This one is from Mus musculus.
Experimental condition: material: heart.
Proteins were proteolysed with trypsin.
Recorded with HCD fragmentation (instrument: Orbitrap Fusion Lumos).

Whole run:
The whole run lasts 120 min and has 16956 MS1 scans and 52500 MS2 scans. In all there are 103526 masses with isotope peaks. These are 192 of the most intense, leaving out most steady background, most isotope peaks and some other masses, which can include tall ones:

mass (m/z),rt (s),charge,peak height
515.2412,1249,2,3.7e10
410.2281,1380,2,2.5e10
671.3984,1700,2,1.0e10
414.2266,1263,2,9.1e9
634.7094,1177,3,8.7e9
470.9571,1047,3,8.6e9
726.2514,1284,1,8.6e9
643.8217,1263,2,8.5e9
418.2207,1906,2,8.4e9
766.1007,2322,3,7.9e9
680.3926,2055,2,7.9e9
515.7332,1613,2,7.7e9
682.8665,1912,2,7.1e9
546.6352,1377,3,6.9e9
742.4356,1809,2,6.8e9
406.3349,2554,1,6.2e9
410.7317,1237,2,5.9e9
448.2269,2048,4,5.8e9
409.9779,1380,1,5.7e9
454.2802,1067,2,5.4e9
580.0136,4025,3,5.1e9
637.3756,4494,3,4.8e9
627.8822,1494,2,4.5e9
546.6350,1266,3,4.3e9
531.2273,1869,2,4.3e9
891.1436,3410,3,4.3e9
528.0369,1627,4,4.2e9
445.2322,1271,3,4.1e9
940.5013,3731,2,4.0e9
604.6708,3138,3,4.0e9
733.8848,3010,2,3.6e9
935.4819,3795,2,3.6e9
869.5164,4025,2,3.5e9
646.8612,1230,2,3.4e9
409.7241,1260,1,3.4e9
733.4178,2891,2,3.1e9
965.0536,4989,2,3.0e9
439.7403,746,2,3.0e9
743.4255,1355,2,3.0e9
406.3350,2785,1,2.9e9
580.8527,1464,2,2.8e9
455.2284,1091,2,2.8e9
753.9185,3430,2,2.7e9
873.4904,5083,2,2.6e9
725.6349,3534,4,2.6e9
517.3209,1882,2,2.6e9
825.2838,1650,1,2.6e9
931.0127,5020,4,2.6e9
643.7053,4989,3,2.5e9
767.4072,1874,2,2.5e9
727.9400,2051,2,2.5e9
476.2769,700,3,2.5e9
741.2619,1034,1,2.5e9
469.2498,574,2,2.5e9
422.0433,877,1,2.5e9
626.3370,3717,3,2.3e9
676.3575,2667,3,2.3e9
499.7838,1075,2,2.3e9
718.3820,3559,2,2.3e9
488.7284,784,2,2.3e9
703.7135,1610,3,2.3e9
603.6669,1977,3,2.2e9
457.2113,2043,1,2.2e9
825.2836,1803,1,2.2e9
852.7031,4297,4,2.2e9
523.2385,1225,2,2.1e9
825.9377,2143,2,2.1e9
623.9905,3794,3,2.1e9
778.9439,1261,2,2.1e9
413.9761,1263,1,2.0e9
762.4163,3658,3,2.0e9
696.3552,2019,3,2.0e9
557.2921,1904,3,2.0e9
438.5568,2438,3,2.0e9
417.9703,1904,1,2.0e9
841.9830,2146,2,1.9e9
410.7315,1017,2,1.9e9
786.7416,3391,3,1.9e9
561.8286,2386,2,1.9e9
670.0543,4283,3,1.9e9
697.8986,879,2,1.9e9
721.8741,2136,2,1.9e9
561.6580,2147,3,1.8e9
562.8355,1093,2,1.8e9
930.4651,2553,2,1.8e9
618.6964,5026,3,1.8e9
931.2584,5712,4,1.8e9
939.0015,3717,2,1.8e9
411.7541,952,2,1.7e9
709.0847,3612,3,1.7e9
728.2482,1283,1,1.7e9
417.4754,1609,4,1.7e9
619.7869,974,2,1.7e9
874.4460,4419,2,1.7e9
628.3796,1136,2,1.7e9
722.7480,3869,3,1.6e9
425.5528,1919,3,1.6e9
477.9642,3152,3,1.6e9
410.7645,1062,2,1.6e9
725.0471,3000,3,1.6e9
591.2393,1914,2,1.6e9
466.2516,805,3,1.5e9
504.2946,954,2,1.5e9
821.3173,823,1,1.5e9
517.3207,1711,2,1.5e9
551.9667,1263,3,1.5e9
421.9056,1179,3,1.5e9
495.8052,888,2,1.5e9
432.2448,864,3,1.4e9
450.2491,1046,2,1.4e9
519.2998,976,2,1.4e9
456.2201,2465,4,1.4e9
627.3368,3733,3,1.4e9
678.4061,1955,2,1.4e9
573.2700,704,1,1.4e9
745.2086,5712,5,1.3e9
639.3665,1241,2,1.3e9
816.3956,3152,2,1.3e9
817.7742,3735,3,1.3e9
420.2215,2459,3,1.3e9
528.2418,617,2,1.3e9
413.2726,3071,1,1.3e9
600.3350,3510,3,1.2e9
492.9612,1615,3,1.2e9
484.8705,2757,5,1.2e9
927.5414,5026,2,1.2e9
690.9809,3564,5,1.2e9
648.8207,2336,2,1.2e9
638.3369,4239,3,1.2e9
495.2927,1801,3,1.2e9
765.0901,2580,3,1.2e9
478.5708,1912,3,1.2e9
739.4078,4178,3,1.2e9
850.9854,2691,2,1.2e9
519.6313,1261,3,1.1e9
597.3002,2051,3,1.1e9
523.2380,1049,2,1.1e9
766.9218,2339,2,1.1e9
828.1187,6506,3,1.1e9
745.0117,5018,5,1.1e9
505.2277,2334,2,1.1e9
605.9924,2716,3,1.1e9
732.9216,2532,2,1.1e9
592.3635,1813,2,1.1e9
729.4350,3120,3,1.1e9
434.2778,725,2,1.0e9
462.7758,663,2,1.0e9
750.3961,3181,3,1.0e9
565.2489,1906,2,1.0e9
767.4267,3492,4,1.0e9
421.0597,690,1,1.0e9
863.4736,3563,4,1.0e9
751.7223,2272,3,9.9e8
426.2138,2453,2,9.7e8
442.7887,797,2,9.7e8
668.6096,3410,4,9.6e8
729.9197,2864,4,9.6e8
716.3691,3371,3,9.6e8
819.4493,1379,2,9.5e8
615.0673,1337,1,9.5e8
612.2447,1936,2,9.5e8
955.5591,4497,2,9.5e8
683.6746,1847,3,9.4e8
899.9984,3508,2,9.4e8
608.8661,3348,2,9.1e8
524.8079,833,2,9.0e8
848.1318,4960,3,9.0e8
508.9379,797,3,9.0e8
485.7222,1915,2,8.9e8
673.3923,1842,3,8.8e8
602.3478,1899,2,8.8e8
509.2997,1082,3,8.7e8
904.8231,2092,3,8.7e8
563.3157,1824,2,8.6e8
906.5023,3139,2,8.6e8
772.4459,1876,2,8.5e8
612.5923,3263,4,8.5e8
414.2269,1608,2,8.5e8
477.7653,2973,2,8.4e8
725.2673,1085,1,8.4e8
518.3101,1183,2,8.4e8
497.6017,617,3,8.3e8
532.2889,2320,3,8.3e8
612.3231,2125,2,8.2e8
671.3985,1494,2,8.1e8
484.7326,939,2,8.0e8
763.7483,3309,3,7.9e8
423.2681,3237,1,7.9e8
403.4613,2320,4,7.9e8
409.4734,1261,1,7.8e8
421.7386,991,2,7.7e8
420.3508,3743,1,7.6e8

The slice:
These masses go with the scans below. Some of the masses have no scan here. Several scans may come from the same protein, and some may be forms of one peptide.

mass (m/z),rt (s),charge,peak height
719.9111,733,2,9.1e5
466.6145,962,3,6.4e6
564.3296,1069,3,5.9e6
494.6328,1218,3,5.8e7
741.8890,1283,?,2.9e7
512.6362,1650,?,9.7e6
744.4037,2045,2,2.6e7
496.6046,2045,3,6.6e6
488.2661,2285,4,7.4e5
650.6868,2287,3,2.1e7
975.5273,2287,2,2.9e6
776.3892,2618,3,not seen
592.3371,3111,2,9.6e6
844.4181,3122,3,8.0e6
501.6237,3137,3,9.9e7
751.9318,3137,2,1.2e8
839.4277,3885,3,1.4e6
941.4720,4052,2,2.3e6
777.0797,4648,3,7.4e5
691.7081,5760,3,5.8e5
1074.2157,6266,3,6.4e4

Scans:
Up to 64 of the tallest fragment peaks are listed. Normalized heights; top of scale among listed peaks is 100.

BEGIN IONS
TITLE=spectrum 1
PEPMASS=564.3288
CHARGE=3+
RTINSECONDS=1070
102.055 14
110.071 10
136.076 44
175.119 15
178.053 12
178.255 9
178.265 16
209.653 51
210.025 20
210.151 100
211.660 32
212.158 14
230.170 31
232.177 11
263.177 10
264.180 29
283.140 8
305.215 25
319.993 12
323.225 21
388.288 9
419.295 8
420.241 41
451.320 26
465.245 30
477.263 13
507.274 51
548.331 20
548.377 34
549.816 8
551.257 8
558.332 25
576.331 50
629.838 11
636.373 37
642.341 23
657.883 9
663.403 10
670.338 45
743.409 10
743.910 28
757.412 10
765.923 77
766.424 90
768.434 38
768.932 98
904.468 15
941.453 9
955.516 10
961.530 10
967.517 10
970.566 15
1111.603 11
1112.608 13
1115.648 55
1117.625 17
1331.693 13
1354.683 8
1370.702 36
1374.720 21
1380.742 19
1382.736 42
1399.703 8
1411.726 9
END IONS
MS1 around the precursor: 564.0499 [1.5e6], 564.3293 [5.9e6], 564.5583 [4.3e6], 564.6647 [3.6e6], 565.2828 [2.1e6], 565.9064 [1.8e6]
Proposed sequence: [+304.2071]-DGVPGQERPK[+304.2071] (high, 99%)
Fragment matches: y7 (1115.648), b3 (576.331), b1 (420.241), y9(2+) (636.373), y2 (548.377), y1 (451.320), tag ion (305.215), y7(2+) (558.332), a3 (548.331), Imm-E (102.055), b2 (477.263), y7-17(2+) (549.816)

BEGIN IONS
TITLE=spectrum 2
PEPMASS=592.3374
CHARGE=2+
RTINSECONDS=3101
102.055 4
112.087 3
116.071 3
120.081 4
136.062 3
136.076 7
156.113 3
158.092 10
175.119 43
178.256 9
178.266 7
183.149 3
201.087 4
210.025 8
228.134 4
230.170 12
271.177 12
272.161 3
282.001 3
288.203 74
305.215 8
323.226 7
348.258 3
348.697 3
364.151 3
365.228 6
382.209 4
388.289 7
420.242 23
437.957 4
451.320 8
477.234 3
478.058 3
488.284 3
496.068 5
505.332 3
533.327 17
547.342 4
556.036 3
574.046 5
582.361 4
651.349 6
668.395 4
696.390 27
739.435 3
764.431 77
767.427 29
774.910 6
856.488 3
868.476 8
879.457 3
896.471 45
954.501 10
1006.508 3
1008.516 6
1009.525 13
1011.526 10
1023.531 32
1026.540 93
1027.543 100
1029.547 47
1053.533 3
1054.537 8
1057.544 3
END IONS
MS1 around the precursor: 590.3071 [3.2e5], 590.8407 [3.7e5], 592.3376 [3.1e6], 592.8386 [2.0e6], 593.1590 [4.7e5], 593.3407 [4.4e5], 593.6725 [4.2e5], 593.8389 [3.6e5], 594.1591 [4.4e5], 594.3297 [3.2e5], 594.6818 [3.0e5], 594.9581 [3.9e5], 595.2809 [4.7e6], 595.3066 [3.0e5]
Proposed sequence: [+304.2071]-DLYAELR (high, 99%)
Fragment matches: y6 (764.431), y2 (288.203), b5 (896.471), y1 (175.119), b4 (767.427), b3 (696.390), b1 (420.242), b2 (533.327), y2-17 (271.177), y1-17 (158.092), tag ion (305.215), a5 (868.476), Imm-Y (136.076), y5 (651.349), a3 (668.395), Imm-E (102.055), int(AE) (201.087), a2 (505.332), Imm-R-17 (112.087), a4 (739.435), int(YAE) (364.151), int(LYAE) (477.234), y4 (488.284)

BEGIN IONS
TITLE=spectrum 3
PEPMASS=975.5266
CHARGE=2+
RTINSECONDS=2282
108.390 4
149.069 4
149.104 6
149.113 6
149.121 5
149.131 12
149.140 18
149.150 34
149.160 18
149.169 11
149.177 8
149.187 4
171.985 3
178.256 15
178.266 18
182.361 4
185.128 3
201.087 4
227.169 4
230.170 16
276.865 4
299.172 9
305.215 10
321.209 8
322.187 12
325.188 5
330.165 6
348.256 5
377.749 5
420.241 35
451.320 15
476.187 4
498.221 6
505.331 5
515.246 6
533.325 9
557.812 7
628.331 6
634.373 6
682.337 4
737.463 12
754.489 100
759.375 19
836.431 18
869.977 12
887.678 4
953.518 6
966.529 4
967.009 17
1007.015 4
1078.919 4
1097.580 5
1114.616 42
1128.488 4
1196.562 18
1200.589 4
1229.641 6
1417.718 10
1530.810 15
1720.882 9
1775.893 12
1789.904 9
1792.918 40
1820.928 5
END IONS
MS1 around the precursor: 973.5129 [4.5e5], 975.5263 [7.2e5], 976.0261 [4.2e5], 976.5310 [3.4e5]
Proposed sequence: [+304.2071]-DITSDTSGDFRK[+304.2071] (high, 99%)
Fragment matches: y3 (754.489), y7 (1114.616), b1 (420.241), b5 (836.431), b9 (1196.562), prec-17(2+) (967.009), y11 (1530.810), y1 (451.320), y3-17 (737.463), y10 (1417.718), tag ion (305.215), b2 (533.325), y7(2+) (557.812), y8 (1229.641), b3 (634.373), a2 (505.331)

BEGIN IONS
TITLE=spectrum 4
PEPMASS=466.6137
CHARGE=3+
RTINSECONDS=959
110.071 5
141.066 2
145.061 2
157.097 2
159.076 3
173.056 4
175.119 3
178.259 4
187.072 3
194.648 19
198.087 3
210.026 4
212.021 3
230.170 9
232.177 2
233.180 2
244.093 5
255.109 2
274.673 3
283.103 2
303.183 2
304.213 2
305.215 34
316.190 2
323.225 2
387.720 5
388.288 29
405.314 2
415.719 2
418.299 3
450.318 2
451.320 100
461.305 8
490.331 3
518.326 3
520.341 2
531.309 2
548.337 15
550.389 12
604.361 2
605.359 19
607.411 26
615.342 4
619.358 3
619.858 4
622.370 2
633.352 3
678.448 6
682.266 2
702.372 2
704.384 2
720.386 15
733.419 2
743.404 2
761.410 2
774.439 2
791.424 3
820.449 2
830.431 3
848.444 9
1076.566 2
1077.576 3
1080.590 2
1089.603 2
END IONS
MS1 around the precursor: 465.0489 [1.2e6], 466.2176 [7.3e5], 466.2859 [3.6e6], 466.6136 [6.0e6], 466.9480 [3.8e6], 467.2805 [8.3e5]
Proposed sequence: DK[+304.2071]GDAGVK[+304.2071] (high, 99%)
Fragment matches: y1 (451.320), tag ion (305.215), y3 (607.411), b3 (605.359), b2 (548.337), b4 (720.386), y2 (550.389), b6 (848.444), y4 (678.448), int(GDA) (244.093), int(GD) (173.056), int(DA-28) (159.076), int(DA) (187.072), b2(2+) (274.673), int(K[+304.2071]G) (490.331), b6-18 (830.431), b5 (791.424), b3(2+) (303.183), b4-18 (702.372), y3(2+) (304.213), int(GV) (157.097), a2 (520.341), int(GD-28) (145.061), b6-18(2+) (415.719), b2-17 (531.309), a6 (820.449)

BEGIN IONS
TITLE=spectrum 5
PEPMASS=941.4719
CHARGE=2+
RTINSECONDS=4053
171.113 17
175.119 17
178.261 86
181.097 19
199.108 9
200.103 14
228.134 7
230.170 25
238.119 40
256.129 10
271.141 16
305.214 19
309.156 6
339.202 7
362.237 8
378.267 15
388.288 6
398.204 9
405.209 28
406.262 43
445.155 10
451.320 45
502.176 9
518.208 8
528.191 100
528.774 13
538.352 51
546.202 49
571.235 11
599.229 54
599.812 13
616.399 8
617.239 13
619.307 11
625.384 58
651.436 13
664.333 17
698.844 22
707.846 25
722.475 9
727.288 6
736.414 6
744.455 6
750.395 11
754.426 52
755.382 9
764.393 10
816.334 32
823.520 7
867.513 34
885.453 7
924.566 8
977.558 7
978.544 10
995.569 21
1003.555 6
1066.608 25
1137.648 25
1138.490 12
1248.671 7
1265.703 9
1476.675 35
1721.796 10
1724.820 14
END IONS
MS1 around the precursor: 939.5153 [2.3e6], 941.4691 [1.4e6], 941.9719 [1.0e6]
Proposed sequence: [+304.2071]-TPLQC[+57.0215]VMEVDTER (fairly high, 90%)
Fragment matches: b1 (406.262), y12 (1476.675), y3 (405.209), tag ion (305.214), y1 (175.119), a1 (378.267), y9 (1138.490), y5 (619.307), b3 (616.399), b4 (744.455), b6 (1003.555)

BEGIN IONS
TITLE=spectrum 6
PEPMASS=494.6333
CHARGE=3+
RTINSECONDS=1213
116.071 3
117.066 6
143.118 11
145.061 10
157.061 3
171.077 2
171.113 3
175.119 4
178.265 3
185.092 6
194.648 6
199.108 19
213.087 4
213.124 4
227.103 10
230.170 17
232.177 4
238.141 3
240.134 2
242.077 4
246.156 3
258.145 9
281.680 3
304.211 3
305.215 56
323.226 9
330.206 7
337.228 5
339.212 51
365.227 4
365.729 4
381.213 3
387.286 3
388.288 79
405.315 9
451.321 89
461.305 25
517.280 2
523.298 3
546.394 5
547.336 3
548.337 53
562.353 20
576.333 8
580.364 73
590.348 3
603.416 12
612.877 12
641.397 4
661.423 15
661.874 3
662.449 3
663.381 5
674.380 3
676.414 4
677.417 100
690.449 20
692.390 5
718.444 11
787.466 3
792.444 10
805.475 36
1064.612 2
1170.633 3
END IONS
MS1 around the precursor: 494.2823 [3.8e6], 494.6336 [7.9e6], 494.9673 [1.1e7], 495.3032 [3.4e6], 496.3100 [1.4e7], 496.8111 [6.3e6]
Proposed sequence: SGLK[+304.2071]DPEK[+304.2071] (high, 99%)
Fragment matches: y3 (677.417), y1 (451.321), y2 (580.364), tag ion (305.215), int(K[+304.2071]D) (548.337), y3(2+) (339.212), b5 (805.475), y2-18 (562.353), b4 (690.449), int(PE-28) (199.108), int(LK[+304.2071]D) (661.423), int(GLK[+304.2071]) (603.416), y5(2+) (612.877), int(GL-28) (143.118), int(GLK[+304.2071]D) (718.444), y4 (792.444), b2 (145.061), int(PE) (227.103), b3 (258.145), y3-18(2+) (330.206), a2 (117.066), int(DP-28) (185.092), int(LK[+304.2071]) (546.394), int(DP) (213.087), b5-18 (787.466), a4 (662.449), int(GL) (171.113), y2-18(2+) (281.680), b3-18 (240.134)

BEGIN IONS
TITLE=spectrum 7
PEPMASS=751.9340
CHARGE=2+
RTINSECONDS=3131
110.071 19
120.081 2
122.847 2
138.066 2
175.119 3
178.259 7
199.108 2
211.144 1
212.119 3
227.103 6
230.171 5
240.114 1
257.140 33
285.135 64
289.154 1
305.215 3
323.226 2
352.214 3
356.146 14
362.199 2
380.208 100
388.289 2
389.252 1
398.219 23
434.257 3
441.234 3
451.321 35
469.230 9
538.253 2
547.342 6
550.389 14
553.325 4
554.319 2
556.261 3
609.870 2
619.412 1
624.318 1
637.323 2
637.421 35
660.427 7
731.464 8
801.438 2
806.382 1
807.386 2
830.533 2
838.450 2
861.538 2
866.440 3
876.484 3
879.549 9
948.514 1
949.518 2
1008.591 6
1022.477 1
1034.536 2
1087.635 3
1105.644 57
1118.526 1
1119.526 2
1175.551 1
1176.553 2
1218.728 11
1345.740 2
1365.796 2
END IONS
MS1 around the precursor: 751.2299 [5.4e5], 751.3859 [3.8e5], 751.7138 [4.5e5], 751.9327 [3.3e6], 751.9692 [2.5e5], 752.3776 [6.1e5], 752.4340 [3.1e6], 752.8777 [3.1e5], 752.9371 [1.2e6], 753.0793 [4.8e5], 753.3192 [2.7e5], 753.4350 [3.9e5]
Proposed sequence: HFLPEEISVK[+304.2071] (high, 99%)
Fragment matches: b3-18 (380.208), b2 (285.135), y7 (1105.644), y1 (451.321), y3 (637.421), a2 (257.140), b3 (398.219), Imm-H (110.071), int(PEE) (356.146), y2 (550.389), y8 (1218.728), int(LPEE) (469.230), y5 (879.549), int(PE) (227.103), y6 (1008.591), y7(2+) (553.325), y7-18 (1087.635), b7 (866.440), tag ion (305.215), int(PEEIS) (556.261), int(PE-28) (199.108), y5-18 (861.538), y9 (1365.796), Imm-F (120.081), y8(2+) (609.870), b9-18 (1034.536), a7 (838.450), b5 (624.318), int(LP) (211.144), y3-18 (619.412)

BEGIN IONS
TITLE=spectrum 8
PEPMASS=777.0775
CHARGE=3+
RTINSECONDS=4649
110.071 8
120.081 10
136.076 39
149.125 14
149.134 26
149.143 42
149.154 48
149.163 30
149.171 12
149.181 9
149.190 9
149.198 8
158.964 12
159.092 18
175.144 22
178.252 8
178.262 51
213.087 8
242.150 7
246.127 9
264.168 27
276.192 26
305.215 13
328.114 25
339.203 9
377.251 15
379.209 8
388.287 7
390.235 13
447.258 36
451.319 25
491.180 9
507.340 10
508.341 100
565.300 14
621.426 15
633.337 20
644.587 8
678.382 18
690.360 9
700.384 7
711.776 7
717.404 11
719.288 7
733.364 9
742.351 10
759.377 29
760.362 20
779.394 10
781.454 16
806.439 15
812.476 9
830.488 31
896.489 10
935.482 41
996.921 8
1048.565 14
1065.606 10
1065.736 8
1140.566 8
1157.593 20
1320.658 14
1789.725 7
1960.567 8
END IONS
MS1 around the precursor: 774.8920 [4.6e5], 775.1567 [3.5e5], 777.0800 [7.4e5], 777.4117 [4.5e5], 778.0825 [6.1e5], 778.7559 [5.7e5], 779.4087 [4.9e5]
Proposed sequence: QLHPQLLPDDYLDC[+57.0215]LGK[+304.2071] (high, 99%)
Fragment matches: y2 (508.341), Imm-Y (136.076), b7 (830.488), int(PDD) (328.114), y1 (451.319), b10 (1157.593), y4 (781.454), y3 (621.426), b11 (1320.658), tag ion (305.215), b6 (717.404), y5 (896.489), int(PDDY) (491.180), int(PQL) (339.203), b7-18 (812.476), Imm-H (110.071), b10-17 (1140.566), b3 (379.209), int(PDDYLD) (719.288), b6-17 (700.384), b2 (242.150)

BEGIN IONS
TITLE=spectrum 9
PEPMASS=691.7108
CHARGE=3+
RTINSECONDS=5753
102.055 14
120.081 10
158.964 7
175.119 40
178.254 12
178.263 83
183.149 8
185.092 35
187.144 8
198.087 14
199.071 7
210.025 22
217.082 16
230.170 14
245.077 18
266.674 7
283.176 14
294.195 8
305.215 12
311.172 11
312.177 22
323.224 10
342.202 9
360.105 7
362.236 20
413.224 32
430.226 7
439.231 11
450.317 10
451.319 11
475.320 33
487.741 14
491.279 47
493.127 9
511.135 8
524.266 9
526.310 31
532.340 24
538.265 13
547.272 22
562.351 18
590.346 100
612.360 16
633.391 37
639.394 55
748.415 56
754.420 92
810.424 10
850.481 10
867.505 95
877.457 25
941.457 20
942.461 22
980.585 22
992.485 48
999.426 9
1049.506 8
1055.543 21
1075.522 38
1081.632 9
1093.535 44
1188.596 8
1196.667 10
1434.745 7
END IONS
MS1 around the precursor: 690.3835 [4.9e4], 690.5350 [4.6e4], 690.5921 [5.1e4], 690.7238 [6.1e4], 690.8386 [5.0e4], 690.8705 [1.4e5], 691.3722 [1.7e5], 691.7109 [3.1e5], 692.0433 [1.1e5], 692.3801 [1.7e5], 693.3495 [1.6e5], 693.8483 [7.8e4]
Proposed sequence: [+304.2071]-GLGTDEDTLIEILTTR, carrying a sodium ion in place of a proton (+21.982 Da) at an undetermined site (fairly high, 90%)
Fragment matches: y7 (867.505), y6 (754.420), b5 (748.415), b7 (992.485), b8 (1093.535), y1 (175.119), b8-18 (1075.522), b4 (633.391), b2 (475.320), b6 (877.457), b3 (532.340), y8 (980.585), b1 (362.236), int(DE) (245.077), int(TD) (217.082), Imm-E (102.055), tag ion (305.215), y7-17 (850.481), y10 (1196.667), y9 (1081.632), b9-18 (1188.596), int(DED) (360.105), int(TD-18) (199.071)

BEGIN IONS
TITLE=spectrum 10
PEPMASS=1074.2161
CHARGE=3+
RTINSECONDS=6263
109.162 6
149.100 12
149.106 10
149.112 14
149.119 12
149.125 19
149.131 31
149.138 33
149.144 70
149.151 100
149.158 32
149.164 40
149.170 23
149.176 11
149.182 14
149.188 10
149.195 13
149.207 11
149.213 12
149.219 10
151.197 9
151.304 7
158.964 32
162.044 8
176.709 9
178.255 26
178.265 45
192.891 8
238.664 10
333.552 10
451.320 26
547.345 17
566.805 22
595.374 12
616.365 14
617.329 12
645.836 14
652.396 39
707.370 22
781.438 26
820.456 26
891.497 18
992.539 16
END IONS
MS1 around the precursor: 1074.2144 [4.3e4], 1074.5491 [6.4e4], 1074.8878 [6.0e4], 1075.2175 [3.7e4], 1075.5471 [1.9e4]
Proposed sequence: [+304.2071]-LEC[+57.0215]IATSATGLESDILC[+57.0215]DSVEGGSK[+304.2071] (fairly high, 90%)
Fragment matches: y4 (652.396), b4 (820.456), y1 (451.320), y5 (781.438), b3 (707.370), b5 (891.497), b2 (547.345), b6 (992.539), y3 (595.374)

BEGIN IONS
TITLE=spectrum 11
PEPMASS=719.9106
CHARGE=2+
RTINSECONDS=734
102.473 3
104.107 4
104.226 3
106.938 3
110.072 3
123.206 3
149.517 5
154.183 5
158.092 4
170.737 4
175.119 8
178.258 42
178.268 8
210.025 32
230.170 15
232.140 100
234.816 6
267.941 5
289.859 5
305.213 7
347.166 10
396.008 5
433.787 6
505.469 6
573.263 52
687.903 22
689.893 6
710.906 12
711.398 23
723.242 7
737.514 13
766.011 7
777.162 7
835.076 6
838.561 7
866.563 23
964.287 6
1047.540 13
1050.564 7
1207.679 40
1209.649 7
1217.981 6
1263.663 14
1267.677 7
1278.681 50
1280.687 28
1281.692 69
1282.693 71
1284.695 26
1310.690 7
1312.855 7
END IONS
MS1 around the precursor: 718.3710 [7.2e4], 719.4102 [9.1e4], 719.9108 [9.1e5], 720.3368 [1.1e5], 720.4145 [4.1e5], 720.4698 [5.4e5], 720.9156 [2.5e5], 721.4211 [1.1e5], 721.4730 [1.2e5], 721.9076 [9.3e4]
Proposed sequence: [+304.2071]-K[+304.2071]EPEDGR (fairly high, 95%)
Fragment matches: y2 (232.140), y5 (573.263), b5 (1207.679), prec-17(2+) (711.398), b2 (866.563), b1 (737.514), prec-18(2+) (710.906), y3 (347.166), y1 (175.119), a2 (838.561), tag ion (305.213), y1-17 (158.092)

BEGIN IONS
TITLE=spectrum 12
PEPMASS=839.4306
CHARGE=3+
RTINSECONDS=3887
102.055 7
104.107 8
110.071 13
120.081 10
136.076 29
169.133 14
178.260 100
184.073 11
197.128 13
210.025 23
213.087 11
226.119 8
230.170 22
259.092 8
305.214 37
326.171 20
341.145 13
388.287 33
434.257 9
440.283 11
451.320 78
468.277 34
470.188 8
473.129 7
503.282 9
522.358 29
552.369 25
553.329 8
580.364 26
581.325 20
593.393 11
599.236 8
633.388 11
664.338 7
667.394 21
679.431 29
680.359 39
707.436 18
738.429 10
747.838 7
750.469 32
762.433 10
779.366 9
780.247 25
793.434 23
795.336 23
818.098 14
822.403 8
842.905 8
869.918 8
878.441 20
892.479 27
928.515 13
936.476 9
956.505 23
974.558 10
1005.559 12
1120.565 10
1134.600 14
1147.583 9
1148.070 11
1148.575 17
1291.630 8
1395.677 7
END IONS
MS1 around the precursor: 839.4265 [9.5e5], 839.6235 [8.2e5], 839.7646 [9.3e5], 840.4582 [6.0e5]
Proposed sequence: [+304.2071]-EFPDVLEC[+57.0215]TM[+15.9949]SHAVEK[+304.2071] (high, 99%)
Fragment matches: y1 (451.320), tag ion (305.214), y4 (750.469), y3 (679.431), b5 (892.479), y2 (580.364), b2 (581.325), b7 (1134.600), prec-64(3+) (818.098), Imm-H (110.071), b6 (1005.559), Imm-F (120.081), y6 (974.558), b1 (434.257), a2 (553.329), b9 (1395.677), Imm-E (102.055)

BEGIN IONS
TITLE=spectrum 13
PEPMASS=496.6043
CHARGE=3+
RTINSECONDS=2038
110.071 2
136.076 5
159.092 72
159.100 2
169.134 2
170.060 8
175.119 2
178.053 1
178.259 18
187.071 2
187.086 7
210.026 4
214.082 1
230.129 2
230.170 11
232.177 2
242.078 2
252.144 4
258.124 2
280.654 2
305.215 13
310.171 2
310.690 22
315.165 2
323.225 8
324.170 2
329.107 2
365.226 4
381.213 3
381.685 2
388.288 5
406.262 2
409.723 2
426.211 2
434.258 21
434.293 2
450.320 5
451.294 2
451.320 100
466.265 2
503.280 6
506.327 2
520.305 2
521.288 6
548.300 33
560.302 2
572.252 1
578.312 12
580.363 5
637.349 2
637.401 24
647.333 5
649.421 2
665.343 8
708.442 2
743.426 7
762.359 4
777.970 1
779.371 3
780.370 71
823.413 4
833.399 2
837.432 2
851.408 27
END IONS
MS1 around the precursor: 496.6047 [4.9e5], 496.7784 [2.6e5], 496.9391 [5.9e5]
Proposed sequence: [+304.2071]-ESGSDAWK[+304.2071] (high, 99%)
Fragment matches: y1 (451.320), Imm-W (159.092), b5 (780.370), b6 (851.408), y2 (637.401), y2-17(2+) (310.690), b1 (434.258), tag ion (305.215), b3 (578.312), b4 (665.343), b2 (521.288), b2-18 (503.280), b4-18 (647.333), a6 (823.413), b5-18 (762.359), int(AW-28) (230.129), y3 (708.442), a1 (406.262), b3-18 (560.302), y1-17 (434.293), b6-18 (833.399), int(DA) (187.071), a4 (637.349), int(AW) (258.124)

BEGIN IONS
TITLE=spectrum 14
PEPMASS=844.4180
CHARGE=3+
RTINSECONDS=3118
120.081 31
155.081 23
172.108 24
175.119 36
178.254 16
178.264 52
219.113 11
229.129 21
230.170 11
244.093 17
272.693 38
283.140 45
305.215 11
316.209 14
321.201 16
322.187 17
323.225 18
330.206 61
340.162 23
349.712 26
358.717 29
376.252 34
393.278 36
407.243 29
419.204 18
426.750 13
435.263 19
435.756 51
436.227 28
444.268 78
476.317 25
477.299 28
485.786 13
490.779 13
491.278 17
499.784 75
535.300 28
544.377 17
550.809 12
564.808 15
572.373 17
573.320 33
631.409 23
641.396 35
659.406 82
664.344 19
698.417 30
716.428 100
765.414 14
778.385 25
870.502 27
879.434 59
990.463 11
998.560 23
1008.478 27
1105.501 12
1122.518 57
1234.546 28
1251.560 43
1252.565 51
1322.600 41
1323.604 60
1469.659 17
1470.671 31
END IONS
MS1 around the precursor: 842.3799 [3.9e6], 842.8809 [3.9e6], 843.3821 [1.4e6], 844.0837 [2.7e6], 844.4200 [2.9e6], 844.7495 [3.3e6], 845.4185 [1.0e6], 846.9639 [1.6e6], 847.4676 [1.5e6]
Proposed sequence: [+304.2071]-AM[+15.9949]LSGPGQFAENETNEVNFR (fairly high, 90%)
Fragment matches: b5-64 (716.428), b4-64 (659.406), y11 13C (1323.604), y7 (879.434), y9 (1122.518), y10 13C (1252.565), int(PGQ) (283.140), y10 (1251.560), y11 (1322.600), y1 (175.119), b1 (376.252), Imm-F (120.081), y3 (436.227), y4 (535.300), y10-17 (1234.546), y8 (1008.478), b7-64 (870.502), y6 (778.385), b8-64 (998.560), int(GPGQ) (340.162), y5 (664.344), y3-17 (419.204), y2 (322.187), b3-64 (572.373), y12 (1469.659), y9-17 (1105.501), tag ion (305.215), y8-18 (990.463)

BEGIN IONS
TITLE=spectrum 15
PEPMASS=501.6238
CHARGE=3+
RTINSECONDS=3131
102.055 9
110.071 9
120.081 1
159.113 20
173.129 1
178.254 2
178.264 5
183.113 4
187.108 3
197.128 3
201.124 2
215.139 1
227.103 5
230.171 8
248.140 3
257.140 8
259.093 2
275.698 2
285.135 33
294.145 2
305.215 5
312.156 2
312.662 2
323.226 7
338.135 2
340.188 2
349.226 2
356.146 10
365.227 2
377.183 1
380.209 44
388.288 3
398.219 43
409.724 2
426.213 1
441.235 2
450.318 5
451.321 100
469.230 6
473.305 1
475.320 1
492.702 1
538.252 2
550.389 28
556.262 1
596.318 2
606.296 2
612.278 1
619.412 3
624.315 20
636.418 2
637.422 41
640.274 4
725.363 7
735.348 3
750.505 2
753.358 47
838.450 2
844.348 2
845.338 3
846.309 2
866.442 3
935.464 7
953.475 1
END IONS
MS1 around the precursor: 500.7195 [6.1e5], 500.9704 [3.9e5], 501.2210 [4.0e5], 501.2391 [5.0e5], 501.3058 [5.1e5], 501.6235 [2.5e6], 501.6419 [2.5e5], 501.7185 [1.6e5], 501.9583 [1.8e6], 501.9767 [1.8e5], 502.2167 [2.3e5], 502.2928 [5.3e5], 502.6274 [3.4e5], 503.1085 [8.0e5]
Same neutral mass as scan 7, in a different charge state and at about the same time. Shared peaks include that scan's b2, b3, b5, b7, y1, y2 and y3.
Proposed sequence: HFLPEEISVK[+304.2071] (high, 99%)
Fragment matches: y1 (451.321), b6 (753.358), b3-18 (380.209), b3 (398.219), y3 (637.422), b2 (285.135), y2 (550.389), b5 (624.315), int(SV-28) (159.113), int(PEE) (356.146), Imm-E (102.055), Imm-H (110.071), a2 (257.140), a6 (725.363), b8-18 (935.464), int(LPEE) (469.230), int(PE) (227.103), tag ion (305.215), int(IS-18) (183.113), b6-18 (735.348), b7 (866.442), int(SV) (187.108), b4(2+) (248.140), y3-18 (619.412), int(IS) (201.124), a7 (838.450), int(LPE) (340.188), int(PEE-18) (338.135), a5 (596.318), y2(2+) (275.698), y4 (750.505), b5(2+) (312.662), int(EE) (259.093), b8 (953.475), Imm-F (120.081), b6(2+) (377.183), int(PEEIS) (556.262), int(IS-28) (173.129)

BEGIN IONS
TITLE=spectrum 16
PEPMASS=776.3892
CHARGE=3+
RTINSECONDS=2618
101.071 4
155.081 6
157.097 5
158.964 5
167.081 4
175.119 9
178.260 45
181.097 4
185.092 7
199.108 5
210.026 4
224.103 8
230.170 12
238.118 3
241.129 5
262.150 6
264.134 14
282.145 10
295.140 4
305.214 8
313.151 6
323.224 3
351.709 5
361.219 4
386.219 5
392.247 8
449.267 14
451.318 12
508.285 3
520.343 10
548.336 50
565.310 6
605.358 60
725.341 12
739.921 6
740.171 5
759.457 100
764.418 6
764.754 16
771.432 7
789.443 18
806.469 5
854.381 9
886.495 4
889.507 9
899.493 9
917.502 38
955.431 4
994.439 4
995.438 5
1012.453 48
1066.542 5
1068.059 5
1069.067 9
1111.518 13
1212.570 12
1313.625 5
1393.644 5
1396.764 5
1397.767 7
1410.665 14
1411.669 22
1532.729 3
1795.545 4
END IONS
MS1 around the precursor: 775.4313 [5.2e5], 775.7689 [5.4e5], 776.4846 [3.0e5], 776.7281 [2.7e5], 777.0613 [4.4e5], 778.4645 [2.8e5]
Proposed sequence: [+304.2071]-SGVGPSQPTTVGTEC[+57.0215]GFVSR (fairly high, 90%)
Fragment matches: b4 (605.358), b3 (548.336), y9 (1012.453), b7 (917.502), y13 13C (1411.669), b6 (789.443), y13 (1410.665), b2 (449.267), y10 (1111.518), y6 (725.341), y11 (1212.570), a3 (520.343), b7-18 (899.493), a7 (889.507), y1 (175.119), y7 (854.381), tag ion (305.214), b1 (392.247), int(PS) (185.092), b6-18 (771.432), y2 (262.150), y5 (565.310), int(PSQ) (313.151), int(GP) (155.081), y12 (1313.625), y13-17 (1393.644), y9-18 13C (995.438), int(PT) (199.108), int(GV) (157.097), y9-18 (994.439), Imm-Q (101.071), y8 (955.431), int(PT-18) (181.097), int(PS-18) (167.081), y3 (361.219), int(PSQ-18) (295.140), y4 (508.285)

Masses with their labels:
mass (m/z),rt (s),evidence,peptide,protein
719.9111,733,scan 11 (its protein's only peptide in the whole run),[+304.2071]-K[+304.2071]EPEDGR,Blmh (rests on one peptide)
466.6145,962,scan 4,DK[+304.2071]GDAGVK[+304.2071],Bdh1
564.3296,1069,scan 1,[+304.2071]-DGVPGQERPK[+304.2071],Map4
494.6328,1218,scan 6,SGLK[+304.2071]DPEK[+304.2071],Bdh1
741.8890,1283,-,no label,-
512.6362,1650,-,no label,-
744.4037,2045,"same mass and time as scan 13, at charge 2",[+304.2071]-ESGSDAWK[+304.2071],Aldh7a1
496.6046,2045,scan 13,[+304.2071]-ESGSDAWK[+304.2071],Aldh7a1
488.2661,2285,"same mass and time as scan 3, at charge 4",[+304.2071]-DITSDTSGDFRK[+304.2071],Anxa1
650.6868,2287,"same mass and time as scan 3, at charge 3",[+304.2071]-DITSDTSGDFRK[+304.2071],Anxa1
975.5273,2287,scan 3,[+304.2071]-DITSDTSGDFRK[+304.2071],Anxa1
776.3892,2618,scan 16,[+304.2071]-SGVGPSQPTTVGTEC[+57.0215]GFVSR,Map4
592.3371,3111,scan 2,[+304.2071]-DLYAELR,Gpc1
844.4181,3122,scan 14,[+304.2071]-AM[+15.9949]LSGPGQFAENETNEVNFR,Eloc
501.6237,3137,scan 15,HFLPEEISVK[+304.2071],Hspb6
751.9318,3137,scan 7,HFLPEEISVK[+304.2071],Hspb6
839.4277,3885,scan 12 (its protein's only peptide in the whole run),[+304.2071]-EFPDVLEC[+57.0215]TM[+15.9949]SHAVEK[+304.2071],Gclm (rests on one peptide)
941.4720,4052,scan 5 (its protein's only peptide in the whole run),[+304.2071]-TPLQC[+57.0215]VMEVDTER,Abcf2 (rests on one peptide)
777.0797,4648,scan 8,QLHPQLLPDDYLDC[+57.0215]LGK[+304.2071],Gpc1
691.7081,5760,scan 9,"[+304.2071]-GLGTDEDTLIEILTTR, carrying a sodium ion in place of a proton (+21.982 Da) at an undetermined site",Anxa1
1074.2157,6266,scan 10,[+304.2071]-LEC[+57.0215]IATSATGLESDILC[+57.0215]DSVEGGSK[+304.2071],Map4

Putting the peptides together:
- Scans 1, 10 and 16: 3 peptides of Microtubule-associated protein (Map4, A0A0G2JFH2). These scans cover residues 171-190, 801-810 and 997-1021 of its 1441 residues.
- Scans 2 and 8: 2 peptides of Glypican-1 (Gpc1, Q9QZF2). These scans cover residues 143-149 and 177-193 of its 557 residues.
- Scans 3 and 9: 2 peptides of Annexin A1 (Anxa1, P10107). These scans cover residues 129-144 and 167-178 of its 346 residues.
- Scans 4 and 6: 2 peptides of D-beta-hydroxybutyrate dehydrogenase, mitochondrial (Bdh1, Q80XN0). These scans cover residues 90-97 and 129-136 of its 343 residues.